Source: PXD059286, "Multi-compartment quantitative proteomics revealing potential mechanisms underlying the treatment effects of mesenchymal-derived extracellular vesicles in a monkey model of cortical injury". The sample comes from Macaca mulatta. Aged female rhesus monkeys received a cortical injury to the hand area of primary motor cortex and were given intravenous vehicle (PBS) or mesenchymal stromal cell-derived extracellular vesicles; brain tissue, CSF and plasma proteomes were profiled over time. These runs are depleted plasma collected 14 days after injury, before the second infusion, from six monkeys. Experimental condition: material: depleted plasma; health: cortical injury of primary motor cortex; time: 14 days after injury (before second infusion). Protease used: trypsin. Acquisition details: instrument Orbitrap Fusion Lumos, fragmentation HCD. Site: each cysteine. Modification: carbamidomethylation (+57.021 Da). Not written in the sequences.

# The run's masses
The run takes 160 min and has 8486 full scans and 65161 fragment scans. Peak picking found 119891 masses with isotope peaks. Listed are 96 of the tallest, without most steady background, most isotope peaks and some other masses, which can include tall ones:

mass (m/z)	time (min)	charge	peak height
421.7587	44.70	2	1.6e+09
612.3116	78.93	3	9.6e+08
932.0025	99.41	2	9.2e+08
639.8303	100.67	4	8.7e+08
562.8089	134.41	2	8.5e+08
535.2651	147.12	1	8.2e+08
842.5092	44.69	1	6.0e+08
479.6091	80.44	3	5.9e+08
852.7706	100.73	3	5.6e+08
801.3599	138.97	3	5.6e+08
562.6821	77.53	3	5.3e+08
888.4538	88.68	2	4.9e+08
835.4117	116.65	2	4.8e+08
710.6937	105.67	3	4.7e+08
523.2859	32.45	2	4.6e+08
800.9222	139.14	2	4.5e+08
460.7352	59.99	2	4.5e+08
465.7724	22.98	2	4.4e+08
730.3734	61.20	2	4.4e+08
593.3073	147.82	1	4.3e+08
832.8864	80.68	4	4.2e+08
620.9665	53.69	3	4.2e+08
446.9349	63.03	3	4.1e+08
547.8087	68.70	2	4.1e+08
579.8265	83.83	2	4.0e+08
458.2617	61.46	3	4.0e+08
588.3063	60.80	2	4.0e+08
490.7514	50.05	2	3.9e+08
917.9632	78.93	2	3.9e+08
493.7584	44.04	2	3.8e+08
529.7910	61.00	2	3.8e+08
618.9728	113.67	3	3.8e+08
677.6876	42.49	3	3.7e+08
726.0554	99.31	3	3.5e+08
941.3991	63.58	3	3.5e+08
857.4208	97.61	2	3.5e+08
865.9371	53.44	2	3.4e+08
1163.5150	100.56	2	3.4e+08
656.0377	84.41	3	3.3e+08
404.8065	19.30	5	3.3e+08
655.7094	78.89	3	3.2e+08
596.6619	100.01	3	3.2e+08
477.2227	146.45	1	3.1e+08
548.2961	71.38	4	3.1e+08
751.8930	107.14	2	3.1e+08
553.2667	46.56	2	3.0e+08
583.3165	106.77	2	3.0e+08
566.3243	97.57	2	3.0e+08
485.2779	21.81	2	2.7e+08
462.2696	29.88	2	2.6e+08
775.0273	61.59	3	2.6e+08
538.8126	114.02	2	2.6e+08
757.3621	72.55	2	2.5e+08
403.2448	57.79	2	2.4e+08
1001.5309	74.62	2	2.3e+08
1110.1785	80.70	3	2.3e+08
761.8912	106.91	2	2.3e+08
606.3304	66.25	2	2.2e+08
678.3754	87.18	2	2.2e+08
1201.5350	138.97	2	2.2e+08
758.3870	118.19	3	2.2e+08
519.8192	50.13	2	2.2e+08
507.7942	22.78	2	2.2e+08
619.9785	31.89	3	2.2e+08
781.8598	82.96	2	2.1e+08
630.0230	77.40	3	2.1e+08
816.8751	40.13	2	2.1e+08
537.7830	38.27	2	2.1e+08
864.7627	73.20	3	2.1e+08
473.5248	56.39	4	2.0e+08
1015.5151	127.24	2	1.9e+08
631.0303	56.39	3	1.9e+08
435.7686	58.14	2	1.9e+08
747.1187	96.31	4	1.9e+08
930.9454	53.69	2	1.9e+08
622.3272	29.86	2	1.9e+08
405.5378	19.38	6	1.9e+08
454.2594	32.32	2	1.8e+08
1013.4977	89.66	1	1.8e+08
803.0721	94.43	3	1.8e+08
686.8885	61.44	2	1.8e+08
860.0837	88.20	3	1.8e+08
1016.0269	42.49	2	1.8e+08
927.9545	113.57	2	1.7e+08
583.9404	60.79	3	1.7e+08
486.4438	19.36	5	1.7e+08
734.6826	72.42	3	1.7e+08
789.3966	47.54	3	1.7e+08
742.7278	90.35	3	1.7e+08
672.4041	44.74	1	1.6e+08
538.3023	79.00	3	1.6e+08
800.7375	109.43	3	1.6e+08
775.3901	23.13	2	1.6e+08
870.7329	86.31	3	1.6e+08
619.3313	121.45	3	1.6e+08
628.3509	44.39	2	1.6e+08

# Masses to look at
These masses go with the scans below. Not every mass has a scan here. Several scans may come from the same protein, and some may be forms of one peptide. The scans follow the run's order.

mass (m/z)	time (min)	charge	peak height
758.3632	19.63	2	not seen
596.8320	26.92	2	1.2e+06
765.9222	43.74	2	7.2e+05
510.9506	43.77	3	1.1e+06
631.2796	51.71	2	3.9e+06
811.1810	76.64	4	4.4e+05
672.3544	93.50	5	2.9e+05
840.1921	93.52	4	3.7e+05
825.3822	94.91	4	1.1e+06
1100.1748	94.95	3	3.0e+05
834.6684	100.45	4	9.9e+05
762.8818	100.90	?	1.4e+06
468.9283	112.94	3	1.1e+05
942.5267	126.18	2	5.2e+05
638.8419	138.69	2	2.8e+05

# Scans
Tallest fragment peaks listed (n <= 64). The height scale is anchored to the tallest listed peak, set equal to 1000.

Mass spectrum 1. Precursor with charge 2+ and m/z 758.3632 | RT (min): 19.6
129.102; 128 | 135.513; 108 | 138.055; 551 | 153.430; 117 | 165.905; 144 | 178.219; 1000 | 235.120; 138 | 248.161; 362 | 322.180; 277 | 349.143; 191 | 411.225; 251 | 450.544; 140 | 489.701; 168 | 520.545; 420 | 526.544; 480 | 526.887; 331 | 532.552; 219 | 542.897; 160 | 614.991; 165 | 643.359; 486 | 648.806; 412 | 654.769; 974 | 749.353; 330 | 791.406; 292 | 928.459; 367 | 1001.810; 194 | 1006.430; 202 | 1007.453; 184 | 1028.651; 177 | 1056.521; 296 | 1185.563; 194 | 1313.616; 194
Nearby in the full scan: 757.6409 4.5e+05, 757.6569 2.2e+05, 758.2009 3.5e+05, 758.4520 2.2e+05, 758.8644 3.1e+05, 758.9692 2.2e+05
Interpreted peaks: 248.161 is y2, 411.225 is y3, 791.406 is y7, 928.459 is y8, 1056.521 is y10, 1185.563 is y11, 1313.616 is y12, 1006.430 is b10, 129.102 is y1-18, 648.806 is y12-17^2+, 749.353 is p-18^2+
Call: TTQEGAHGSHVYTK
Assignment confidence: 99%
Next best: none close
From: Alpha-2-macroglobulin (A2M, I0FKF5)

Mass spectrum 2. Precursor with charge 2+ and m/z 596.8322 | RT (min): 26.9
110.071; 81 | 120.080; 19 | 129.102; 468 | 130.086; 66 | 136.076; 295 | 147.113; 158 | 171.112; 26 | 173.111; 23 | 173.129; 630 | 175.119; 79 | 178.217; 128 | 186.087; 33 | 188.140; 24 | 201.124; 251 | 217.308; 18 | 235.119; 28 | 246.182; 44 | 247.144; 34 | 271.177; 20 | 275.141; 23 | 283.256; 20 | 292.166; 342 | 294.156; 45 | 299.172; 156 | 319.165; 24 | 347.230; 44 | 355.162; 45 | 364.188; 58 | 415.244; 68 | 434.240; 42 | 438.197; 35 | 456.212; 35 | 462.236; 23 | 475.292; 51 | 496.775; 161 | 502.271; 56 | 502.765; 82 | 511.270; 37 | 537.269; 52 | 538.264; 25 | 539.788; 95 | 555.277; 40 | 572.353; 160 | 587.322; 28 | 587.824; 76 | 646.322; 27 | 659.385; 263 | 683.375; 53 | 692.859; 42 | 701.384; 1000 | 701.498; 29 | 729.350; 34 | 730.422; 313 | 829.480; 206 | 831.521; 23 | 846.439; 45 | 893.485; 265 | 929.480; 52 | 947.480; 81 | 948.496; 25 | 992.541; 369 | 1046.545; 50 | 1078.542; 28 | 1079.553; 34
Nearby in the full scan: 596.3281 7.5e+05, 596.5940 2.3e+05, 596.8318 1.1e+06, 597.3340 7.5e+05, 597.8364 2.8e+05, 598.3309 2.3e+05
Interpreted peaks: 147.113 is y1, 246.182 is y2, 347.230 is y3, 475.292 is y4, 701.384 is y6, 829.480 is y7, 415.244 is y7^2+, 992.541 is y8, 496.775 is y8^2+, 201.124 is b2, 364.188 is b3, 846.439 is b7, 947.480 is b8, 1046.545 is b9, 129.102 is y1-18, 130.086 is y1-17, 294.156 is y5-17^2+, 683.375 is y6-18, 929.480 is b8-18, 173.129 is a2, 587.824 is p-18^2+, 292.166 is internal-YK, 355.162 is internal-PEQ, 456.212 is internal-PEQT, 555.277 is internal-PEQTV, 136.076 is immonium Y
Call: SIYKPEQTVK
Assignment confidence: 99%
Next best: none close
From: Alpha-2-macroglobulin (A2M, I0FKF5)
Likely interfering peptide: LGQYASPTAKR, 2+, precursor 596.33. Ions: 171.112 is b2, 175.119 is y1, 299.172 is b3, 462.236 is b4, 572.353 is y5, 659.385 is y6, 730.422 is y7, 893.485 is y8

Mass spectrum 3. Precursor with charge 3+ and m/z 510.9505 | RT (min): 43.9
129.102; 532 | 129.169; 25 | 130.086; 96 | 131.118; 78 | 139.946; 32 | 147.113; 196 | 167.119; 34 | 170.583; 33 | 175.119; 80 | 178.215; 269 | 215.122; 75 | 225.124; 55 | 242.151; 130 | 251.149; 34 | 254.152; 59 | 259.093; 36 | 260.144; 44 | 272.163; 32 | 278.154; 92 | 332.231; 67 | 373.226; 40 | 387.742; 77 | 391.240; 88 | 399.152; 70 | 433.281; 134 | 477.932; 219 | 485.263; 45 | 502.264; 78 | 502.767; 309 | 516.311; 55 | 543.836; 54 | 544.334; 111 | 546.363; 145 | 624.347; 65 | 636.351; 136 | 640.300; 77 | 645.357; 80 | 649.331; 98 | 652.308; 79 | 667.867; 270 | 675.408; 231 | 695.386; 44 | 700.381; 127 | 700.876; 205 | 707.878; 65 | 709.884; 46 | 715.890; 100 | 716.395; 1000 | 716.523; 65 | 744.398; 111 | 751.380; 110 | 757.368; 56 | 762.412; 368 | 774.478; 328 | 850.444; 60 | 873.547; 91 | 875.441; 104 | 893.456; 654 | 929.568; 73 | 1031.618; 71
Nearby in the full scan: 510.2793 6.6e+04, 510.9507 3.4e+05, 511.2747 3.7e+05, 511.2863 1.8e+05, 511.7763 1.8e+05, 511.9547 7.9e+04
Interpreted peaks: 147.113 is y1, 332.231 is y3, 433.281 is y4, 546.363 is y5, 675.408 is y6, 774.478 is y7, 387.742 is y7^2+, 873.547 is y8, 1031.618 is y10, 516.311 is y10^2+, 645.357 is y12^2+, 242.151 is b2, 757.368 is b7, 129.102 is y1-18, 130.086 is y1-17, 636.351 is y12-18^2+, 700.381 is y13-18^2+, 700.876 is y13-17^2+, 225.124 is b2-17, 640.300 is b6-18, 254.152 is internal-LTG-18, 272.163 is internal-LTG
Call: IQEEGTVVELTGKK
Assignment confidence: 99%
Next best: none close
From: Alpha-2-macroglobulin (A2M, I0FKF5)
Likely interfering peptide: KMLEEIMK, 2+, precursor 511.27. Ions: 260.144 is b2, 278.154 is y2, 373.226 is b3, 391.240 is y3, 744.398 is b6, 762.412 is y6, 875.441 is b7, 893.456 is y7

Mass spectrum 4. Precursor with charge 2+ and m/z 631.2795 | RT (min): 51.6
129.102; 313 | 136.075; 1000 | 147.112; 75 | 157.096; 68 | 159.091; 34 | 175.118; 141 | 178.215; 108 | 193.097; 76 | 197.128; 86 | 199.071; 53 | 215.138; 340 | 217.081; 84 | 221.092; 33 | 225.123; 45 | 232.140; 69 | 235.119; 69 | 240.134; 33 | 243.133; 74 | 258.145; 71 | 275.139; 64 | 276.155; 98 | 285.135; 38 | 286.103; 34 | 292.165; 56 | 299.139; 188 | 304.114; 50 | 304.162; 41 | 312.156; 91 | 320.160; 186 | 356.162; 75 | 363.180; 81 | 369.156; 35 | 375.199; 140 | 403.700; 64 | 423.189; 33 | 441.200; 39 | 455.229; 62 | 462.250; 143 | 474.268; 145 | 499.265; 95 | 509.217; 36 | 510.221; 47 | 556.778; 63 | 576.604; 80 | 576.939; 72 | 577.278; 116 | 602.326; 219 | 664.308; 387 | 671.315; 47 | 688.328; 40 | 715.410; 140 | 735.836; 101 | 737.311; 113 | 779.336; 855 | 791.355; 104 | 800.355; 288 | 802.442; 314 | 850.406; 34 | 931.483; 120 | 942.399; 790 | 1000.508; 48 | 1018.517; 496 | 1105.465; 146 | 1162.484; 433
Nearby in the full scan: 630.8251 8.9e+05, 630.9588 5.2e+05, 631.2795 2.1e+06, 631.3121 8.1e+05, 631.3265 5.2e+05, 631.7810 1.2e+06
Interpreted peaks: 175.118 is y1, 232.140 is y2, 363.180 is y3, 462.250 is y4, 577.278 is y5, 664.308 is y6, 779.336 is y7, 942.399 is y8, 1105.465 is y9, 1162.484 is y10, 157.096 is b2, 320.160 is b3, 129.102 is a2, 292.165 is a3, 193.097 is internal-GY-28, 221.092 is internal-GY, 136.075 is immonium Y
Call: VGYYDSDVMGR
Assignment confidence: 99%
Next best: none close
From: Alpha-2-macroglobulin (A2M, I0FKF5)
Likely interfering peptide: ELSESLQVAER, 2+, precursor 630.82. Ions: 243.133 is b2, 304.162 is y2, 375.199 is y3, 474.268 is y4, 602.326 is y5, 715.410 is y6, 802.442 is y7, 931.483 is y8, 1018.517 is y9

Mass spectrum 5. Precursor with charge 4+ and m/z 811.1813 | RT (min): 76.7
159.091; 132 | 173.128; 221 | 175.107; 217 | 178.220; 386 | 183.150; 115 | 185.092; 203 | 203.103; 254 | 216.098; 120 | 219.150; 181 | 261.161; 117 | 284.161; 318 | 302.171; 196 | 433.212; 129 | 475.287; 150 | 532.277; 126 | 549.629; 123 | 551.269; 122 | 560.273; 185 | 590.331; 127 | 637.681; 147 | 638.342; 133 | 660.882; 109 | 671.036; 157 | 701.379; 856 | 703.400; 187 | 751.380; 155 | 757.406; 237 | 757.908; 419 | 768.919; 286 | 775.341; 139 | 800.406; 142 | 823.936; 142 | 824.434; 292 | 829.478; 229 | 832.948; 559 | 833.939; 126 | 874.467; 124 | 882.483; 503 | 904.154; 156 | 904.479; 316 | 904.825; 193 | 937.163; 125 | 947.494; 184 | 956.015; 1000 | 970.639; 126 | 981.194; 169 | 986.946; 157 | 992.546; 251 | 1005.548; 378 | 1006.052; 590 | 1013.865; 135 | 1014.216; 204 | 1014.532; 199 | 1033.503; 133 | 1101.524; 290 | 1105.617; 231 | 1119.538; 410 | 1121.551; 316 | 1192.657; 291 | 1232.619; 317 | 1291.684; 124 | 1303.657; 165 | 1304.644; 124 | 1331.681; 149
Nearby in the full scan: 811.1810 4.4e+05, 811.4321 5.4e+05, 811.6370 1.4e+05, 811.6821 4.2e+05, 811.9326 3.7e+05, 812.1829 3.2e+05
Relative to scan 2, the neutral mass is about 2049.05 Da heavier. Recurring here: scan 2's y4, y6, y7 and y8.
Interpreted peaks: 475.287 is y4, 701.379 is y6, 829.478 is y7, 992.546 is y8, 1105.617 is y9, 1192.657 is y10, 660.882 is y11^2+, 768.919 is y13^2+, 832.948 is y14^2+, 882.483 is y15^2+, 956.015 is y16^2+, 637.681 is y16^3+, 1005.548 is y17^2+, 1291.684 is y22^2+, 904.154 is y23^3+, 937.163 is y24^3+, 1013.865 is y26^3+, 203.103 is b2, 302.171 is b3, 433.212 is b4, 532.277 is b5, 1119.538 is b10, 560.273 is b10^2+, 1232.619 is b11, 1331.681 is b12, 823.936 is y14-18^2+, 824.434 is y14-17^2+, 947.494 is y16-17^2+, 185.092 is b2-18, 284.161 is b3-18, 1101.524 is b10-18, 551.269 is b10-18^2+, 175.107 is a2, 1006.052 is y17^2+ M+1
Call: TTVMVKNEESLVFVQTDKSIYKPEQTVK
Assignment confidence: 99%
Next best: none close
From: Alpha-2-macroglobulin (A2M, I0FKF5)

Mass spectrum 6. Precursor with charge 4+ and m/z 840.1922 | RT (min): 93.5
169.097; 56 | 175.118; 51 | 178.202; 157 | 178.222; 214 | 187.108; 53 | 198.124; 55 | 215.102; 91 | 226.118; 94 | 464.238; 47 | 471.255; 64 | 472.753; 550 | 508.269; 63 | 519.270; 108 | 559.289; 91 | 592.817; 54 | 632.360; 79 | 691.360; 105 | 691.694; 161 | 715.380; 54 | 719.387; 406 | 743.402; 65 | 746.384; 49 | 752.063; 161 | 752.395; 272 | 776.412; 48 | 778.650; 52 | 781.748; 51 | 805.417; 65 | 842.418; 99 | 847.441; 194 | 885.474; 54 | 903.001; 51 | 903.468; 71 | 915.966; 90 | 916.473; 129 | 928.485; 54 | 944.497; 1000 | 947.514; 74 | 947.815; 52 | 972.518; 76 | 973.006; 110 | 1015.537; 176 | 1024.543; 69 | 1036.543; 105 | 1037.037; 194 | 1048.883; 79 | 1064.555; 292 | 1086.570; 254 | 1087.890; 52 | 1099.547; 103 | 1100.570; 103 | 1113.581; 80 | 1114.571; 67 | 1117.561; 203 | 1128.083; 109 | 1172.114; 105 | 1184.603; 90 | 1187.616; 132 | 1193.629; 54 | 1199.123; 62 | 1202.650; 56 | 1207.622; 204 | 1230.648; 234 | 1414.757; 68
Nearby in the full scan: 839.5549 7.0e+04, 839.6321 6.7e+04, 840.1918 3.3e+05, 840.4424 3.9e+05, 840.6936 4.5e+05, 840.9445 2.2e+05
Interpreted peaks: 175.118 is y1, 519.270 is y4, 632.360 is y5, 719.387 is y6, 847.441 is y7, 944.497 is y8, 472.753 is y8^2+, 1015.537 is y9, 508.269 is y9^2+, 1086.570 is y10, 1187.616 is y11, 1414.757 is y13, 1064.555 is y20^2+, 215.102 is b2, 1117.561 is b10, 559.289 is b10^2+, 1230.648 is b11, 915.966 is b17^2+, 972.518 is b18^2+, 1036.543 is b19^2+, 691.360 is b19^3+, 1172.114 is b22^2+, 781.748 is b22^3+, 1207.622 is b23^2+, 805.417 is b23^3+, 464.238 is y8-17^2+, 928.485 is y17-17^2+, 1099.547 is b10-18, 1128.083 is b21-17^2+, 1199.123 is b23-17^2+, 187.108 is a2, 1202.650 is a11, 169.097 is internal-PA, 198.124 is internal-PQ-28, 226.118 is internal-PQ, 691.694 is b19^3+ M+1, 916.473 is b17^2+ M+1, 1037.037 is b19^2+ M+1
Call: VDLSFRPSQSLPASHAHLQVTAAPQSLCALR
Assignment confidence: 99%
Next best: none close
From: Alpha-2-macroglobulin (A2M, I0FKF5)

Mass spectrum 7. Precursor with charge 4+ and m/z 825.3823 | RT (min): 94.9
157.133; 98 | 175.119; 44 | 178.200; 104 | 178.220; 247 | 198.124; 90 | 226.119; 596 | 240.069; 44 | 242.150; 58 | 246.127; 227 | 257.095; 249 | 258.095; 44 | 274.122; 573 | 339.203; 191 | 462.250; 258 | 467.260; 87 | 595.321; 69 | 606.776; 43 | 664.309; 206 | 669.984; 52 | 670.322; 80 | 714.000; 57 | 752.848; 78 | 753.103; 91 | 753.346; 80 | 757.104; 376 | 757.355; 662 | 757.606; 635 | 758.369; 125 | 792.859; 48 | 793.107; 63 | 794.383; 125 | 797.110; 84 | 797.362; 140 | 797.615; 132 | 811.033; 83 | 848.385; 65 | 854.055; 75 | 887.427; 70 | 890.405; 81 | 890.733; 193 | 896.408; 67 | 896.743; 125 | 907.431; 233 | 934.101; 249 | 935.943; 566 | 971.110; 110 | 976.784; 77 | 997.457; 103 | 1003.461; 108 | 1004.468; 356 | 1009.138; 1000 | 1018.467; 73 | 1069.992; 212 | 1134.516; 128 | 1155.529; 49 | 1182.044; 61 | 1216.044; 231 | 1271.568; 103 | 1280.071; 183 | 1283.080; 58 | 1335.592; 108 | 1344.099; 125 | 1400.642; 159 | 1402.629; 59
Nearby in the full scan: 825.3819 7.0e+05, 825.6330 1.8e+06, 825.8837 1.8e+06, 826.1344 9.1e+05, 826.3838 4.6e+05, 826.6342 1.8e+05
Against scan 4, the neutral mass is about 2036.96 Da heavier. Recurring here: scan 4's y1, y4 and y6.
Interpreted peaks: 175.119 is y1, 462.250 is y4, 664.309 is y6, 794.383 is y14^2+, 907.431 is y16^2+, 935.943 is y17^2+, 1004.468 is y18^2+, 669.984 is y18^3+, 1069.992 is y19^2+, 1134.516 is y20^2+, 1216.044 is y21^2+, 811.033 is y21^3+, 1280.071 is y22^2+, 1344.099 is y23^2+, 896.408 is y23^3+, 1400.642 is y24^2+, 934.101 is y24^3+, 976.784 is y25^3+, 1009.138 is y26^3+, 757.104 is y26^4+, 797.110 is y27^4+, 274.122 is b2, 757.355 is y13-17^2+, 1271.568 is y22-17^2+, 1335.592 is y23-17^2+, 246.127 is a2, 198.124 is internal-PQ-28, 226.119 is internal-PQ, 242.150 is internal-QL, 339.203 is internal-PQL, 467.260 is internal-PQLQ, 595.321 is internal-PQLQQ, 670.322 is y18^3+ M+1, 797.362 is y27^4+ M+1, 797.615 is y27^4+ M+2, 896.743 is y23^3+ M+1
Call: ICPQLQQYEMHGPEGLRVGYYDSDVMGR
Assignment confidence: 99%
Next best: none close
From: Alpha-2-macroglobulin (A2M, I0FKF5)

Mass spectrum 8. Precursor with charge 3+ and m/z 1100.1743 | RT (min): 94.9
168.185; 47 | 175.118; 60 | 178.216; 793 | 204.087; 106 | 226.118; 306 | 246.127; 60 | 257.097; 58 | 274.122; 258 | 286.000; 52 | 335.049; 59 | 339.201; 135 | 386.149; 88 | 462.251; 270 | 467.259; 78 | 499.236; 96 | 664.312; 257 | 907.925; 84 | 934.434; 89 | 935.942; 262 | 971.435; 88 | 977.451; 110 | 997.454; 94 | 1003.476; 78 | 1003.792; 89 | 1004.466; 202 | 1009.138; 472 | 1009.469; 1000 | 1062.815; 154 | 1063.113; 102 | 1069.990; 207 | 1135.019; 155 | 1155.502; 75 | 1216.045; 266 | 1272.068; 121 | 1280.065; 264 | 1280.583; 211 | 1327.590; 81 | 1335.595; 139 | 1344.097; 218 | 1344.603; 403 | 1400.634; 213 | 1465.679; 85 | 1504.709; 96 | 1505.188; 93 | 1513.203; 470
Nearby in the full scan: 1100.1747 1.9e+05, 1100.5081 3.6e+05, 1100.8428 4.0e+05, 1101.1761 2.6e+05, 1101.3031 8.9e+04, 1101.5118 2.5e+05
Same neutral mass as scan 7, at another charge and at about the same time. Recurring here: that scan's y17^2+, y18^2+, y19^2+, y21^2+, y22^2+, y23^2+, y24^2+ and y26^3+.
Interpreted peaks: 175.118 is y1, 462.251 is y4, 664.312 is y6, 935.942 is y17^2+, 1004.466 is y18^2+, 1069.990 is y19^2+, 1216.045 is y21^2+, 1280.065 is y22^2+, 1344.097 is y23^2+, 1400.634 is y24^2+, 1513.203 is y26^2+, 1009.138 is y26^3+, 274.122 is b2, 499.236 is b4, 1335.595 is y23-17^2+, 1504.709 is y26-17^2+, 246.127 is a2, 339.201 is internal-PQL, 386.149 is internal-CPQ, 467.259 is internal-PQLQ, 1009.469 is y26^3+ M+1, 1344.603 is y23^2+ M+1
Call: ICPQLQQYEMHGPEGLRVGYYDSDVMGR
Assignment confidence: 90%
Next best: none close
From: Alpha-2-macroglobulin (A2M, I0FKF5)

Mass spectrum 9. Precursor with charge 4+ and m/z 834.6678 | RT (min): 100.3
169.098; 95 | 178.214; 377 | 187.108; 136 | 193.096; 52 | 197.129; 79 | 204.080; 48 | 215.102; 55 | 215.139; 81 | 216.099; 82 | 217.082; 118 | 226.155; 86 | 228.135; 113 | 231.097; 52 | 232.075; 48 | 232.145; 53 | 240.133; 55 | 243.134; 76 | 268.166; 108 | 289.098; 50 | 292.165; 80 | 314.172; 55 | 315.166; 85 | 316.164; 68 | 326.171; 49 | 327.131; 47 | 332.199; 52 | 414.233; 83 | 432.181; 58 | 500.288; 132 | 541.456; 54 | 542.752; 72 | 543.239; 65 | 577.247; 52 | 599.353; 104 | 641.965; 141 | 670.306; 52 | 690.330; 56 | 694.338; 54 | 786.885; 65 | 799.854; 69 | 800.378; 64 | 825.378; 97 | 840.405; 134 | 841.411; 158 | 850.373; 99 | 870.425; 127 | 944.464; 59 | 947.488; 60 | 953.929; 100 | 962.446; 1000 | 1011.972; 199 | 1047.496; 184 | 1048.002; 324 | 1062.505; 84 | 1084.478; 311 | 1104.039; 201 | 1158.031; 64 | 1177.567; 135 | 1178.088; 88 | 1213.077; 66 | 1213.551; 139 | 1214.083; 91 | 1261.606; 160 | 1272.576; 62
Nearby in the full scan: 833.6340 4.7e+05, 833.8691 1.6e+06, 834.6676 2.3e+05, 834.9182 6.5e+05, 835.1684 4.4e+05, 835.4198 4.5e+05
Interpreted peaks: 577.247 is y5, 690.330 is y6, 850.373 is y7, 1084.478 is y9, 542.752 is y9^2+, 799.854 is y13^2+, 962.446 is y16^2+, 641.965 is y16^3+, 1011.972 is y17^2+, 1047.496 is y18^2+, 1104.039 is y19^2+, 1177.567 is y20^2+, 1213.077 is y21^2+, 1261.606 is y22^2+, 841.411 is y22^3+, 870.425 is y23^3+, 187.108 is b2, 414.233 is b4, 953.929 is y16-17^2+, 169.098 is b2-18, 268.166 is b3-18, 197.129 is internal-VP, 204.080 is internal-CA-28, 215.139 is internal-LE-28, 228.135 is internal-VQ, 232.075 is internal-CA, 243.134 is internal-LE, 314.172 is internal-LEA, 315.166 is internal-SVQ, 316.164 is internal-PAF, 326.171 is internal-PVE, 500.288 is internal-PAFLA, 599.353 is internal-PAFLAV, 1048.002 is y18^2+ M+1
Call: VSVQLEASPAFLAVPVEKEQEPHCICANGR
Assignment confidence: 99%
Next best: none close
From: Alpha-2-macroglobulin (A2M, I0FKF5)

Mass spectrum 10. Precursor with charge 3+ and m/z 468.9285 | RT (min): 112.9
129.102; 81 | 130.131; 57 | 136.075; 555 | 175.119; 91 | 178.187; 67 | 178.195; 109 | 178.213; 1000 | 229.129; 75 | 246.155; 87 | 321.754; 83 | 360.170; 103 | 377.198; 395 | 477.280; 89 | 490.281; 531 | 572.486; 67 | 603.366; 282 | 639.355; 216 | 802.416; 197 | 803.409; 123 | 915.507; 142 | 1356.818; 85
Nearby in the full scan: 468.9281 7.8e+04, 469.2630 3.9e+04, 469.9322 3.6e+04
Interpreted peaks: 175.119 is y1, 246.155 is y2, 377.198 is y3, 490.281 is y4, 603.366 is y5, 639.355 is b5, 802.416 is b6, 915.507 is b7, 229.129 is y2-17, 360.170 is y3-17, 136.075 is immonium Y
Call: KLSFYYLIMAR
Assignment confidence: 99%
Next best: none close
From: Alpha-2-macroglobulin (A2M, I0FKF5)

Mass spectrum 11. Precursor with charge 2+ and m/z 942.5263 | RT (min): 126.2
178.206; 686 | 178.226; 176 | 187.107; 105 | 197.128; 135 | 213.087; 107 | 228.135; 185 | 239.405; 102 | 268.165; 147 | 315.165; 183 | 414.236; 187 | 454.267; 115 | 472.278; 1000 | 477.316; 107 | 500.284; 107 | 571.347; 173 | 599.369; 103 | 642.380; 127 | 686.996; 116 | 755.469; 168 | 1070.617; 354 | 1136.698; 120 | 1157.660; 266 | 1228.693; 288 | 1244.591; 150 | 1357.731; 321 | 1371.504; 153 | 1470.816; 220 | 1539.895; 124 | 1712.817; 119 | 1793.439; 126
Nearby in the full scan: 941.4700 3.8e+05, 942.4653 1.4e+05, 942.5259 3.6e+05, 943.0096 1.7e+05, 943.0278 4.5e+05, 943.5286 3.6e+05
Interpreted peaks: 472.278 is y4, 571.347 is y5, 642.380 is y6, 755.469 is y7, 1070.617 is y10, 1157.660 is y11, 1228.693 is y12, 1357.731 is y13, 1470.816 is y14, 187.107 is b2, 414.236 is b4, 454.267 is y4-18, 268.165 is b3-18, 197.128 is internal-VP, 228.135 is internal-VQ, 315.165 is internal-SVQ, 500.284 is internal-PAFLA
Call: VSVQLEASPAFLAVPVEK
Assignment confidence: 99%
Next best: none close
From: Alpha-2-macroglobulin (A2M, I0FKF5)

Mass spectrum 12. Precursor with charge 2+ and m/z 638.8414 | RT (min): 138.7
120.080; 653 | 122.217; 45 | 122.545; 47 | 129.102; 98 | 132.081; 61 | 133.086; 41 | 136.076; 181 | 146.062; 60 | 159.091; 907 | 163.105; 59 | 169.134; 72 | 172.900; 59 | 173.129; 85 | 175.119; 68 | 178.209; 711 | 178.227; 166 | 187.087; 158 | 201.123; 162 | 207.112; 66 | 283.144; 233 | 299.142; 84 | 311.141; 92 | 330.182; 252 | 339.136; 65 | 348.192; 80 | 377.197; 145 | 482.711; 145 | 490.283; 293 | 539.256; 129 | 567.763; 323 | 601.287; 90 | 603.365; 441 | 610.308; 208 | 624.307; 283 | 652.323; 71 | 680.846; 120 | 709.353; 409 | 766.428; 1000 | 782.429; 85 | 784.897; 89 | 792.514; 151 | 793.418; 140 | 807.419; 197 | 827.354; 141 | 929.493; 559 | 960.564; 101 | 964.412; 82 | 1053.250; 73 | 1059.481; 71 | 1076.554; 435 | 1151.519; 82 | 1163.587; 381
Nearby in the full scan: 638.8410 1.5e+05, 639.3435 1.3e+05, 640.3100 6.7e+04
Compared with scan 10, this peptide measures about 128.10 Da lighter. The peaks in common include scan 10's y1, y3, y4 and y5.
Interpreted peaks: 175.119 is y1, 377.197 is y3, 490.283 is y4, 603.365 is y5, 766.428 is y6, 929.493 is y7, 1076.554 is y8, 1163.587 is y9, 201.123 is b2, 348.192 is b3, 330.182 is b3-18, 173.129 is a2, 283.144 is internal-FY-28, 311.141 is internal-FY, 120.080 is immonium F, 136.076 is immonium Y
Call: LSFYYLIMAR
Assignment confidence: 99%
Next best: none close
From: Alpha-2-macroglobulin (A2M, I0FKF5)

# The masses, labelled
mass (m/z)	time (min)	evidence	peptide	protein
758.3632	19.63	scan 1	TTQEGAHGSHVYTK	A2M
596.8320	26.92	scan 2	SIYKPEQTVK	A2M
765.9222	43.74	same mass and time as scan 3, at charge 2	IQEEGTVVELTGKK	A2M
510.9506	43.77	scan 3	IQEEGTVVELTGKK	A2M
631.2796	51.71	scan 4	VGYYDSDVMGR	A2M
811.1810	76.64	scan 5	TTVMVKNEESLVFVQTDKSIYKPEQTVK	A2M
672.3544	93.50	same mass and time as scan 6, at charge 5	VDLSFRPSQSLPASHAHLQVTAAPQSLCALR	A2M
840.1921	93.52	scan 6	VDLSFRPSQSLPASHAHLQVTAAPQSLCALR	A2M
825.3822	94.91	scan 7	ICPQLQQYEMHGPEGLRVGYYDSDVMGR	A2M
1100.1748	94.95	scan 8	ICPQLQQYEMHGPEGLRVGYYDSDVMGR	A2M
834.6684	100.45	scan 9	VSVQLEASPAFLAVPVEKEQEPHCICANGR	A2M
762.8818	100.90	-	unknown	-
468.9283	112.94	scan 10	KLSFYYLIMAR	A2M
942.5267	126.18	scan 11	VSVQLEASPAFLAVPVEK	A2M
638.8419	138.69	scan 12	LSFYYLIMAR	A2M

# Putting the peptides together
- Scans 1, 2, 3, 4, 5, 6, 7, 8, 9, 10, 11 and 12: 11 peptides of Alpha-2-macroglobulin (A2M, I0FKF5). These scans cover residues 118-145, 326-339, 492-502, 568-598, 688-715, 824-853 and 1134-1147 of its 1474 residues.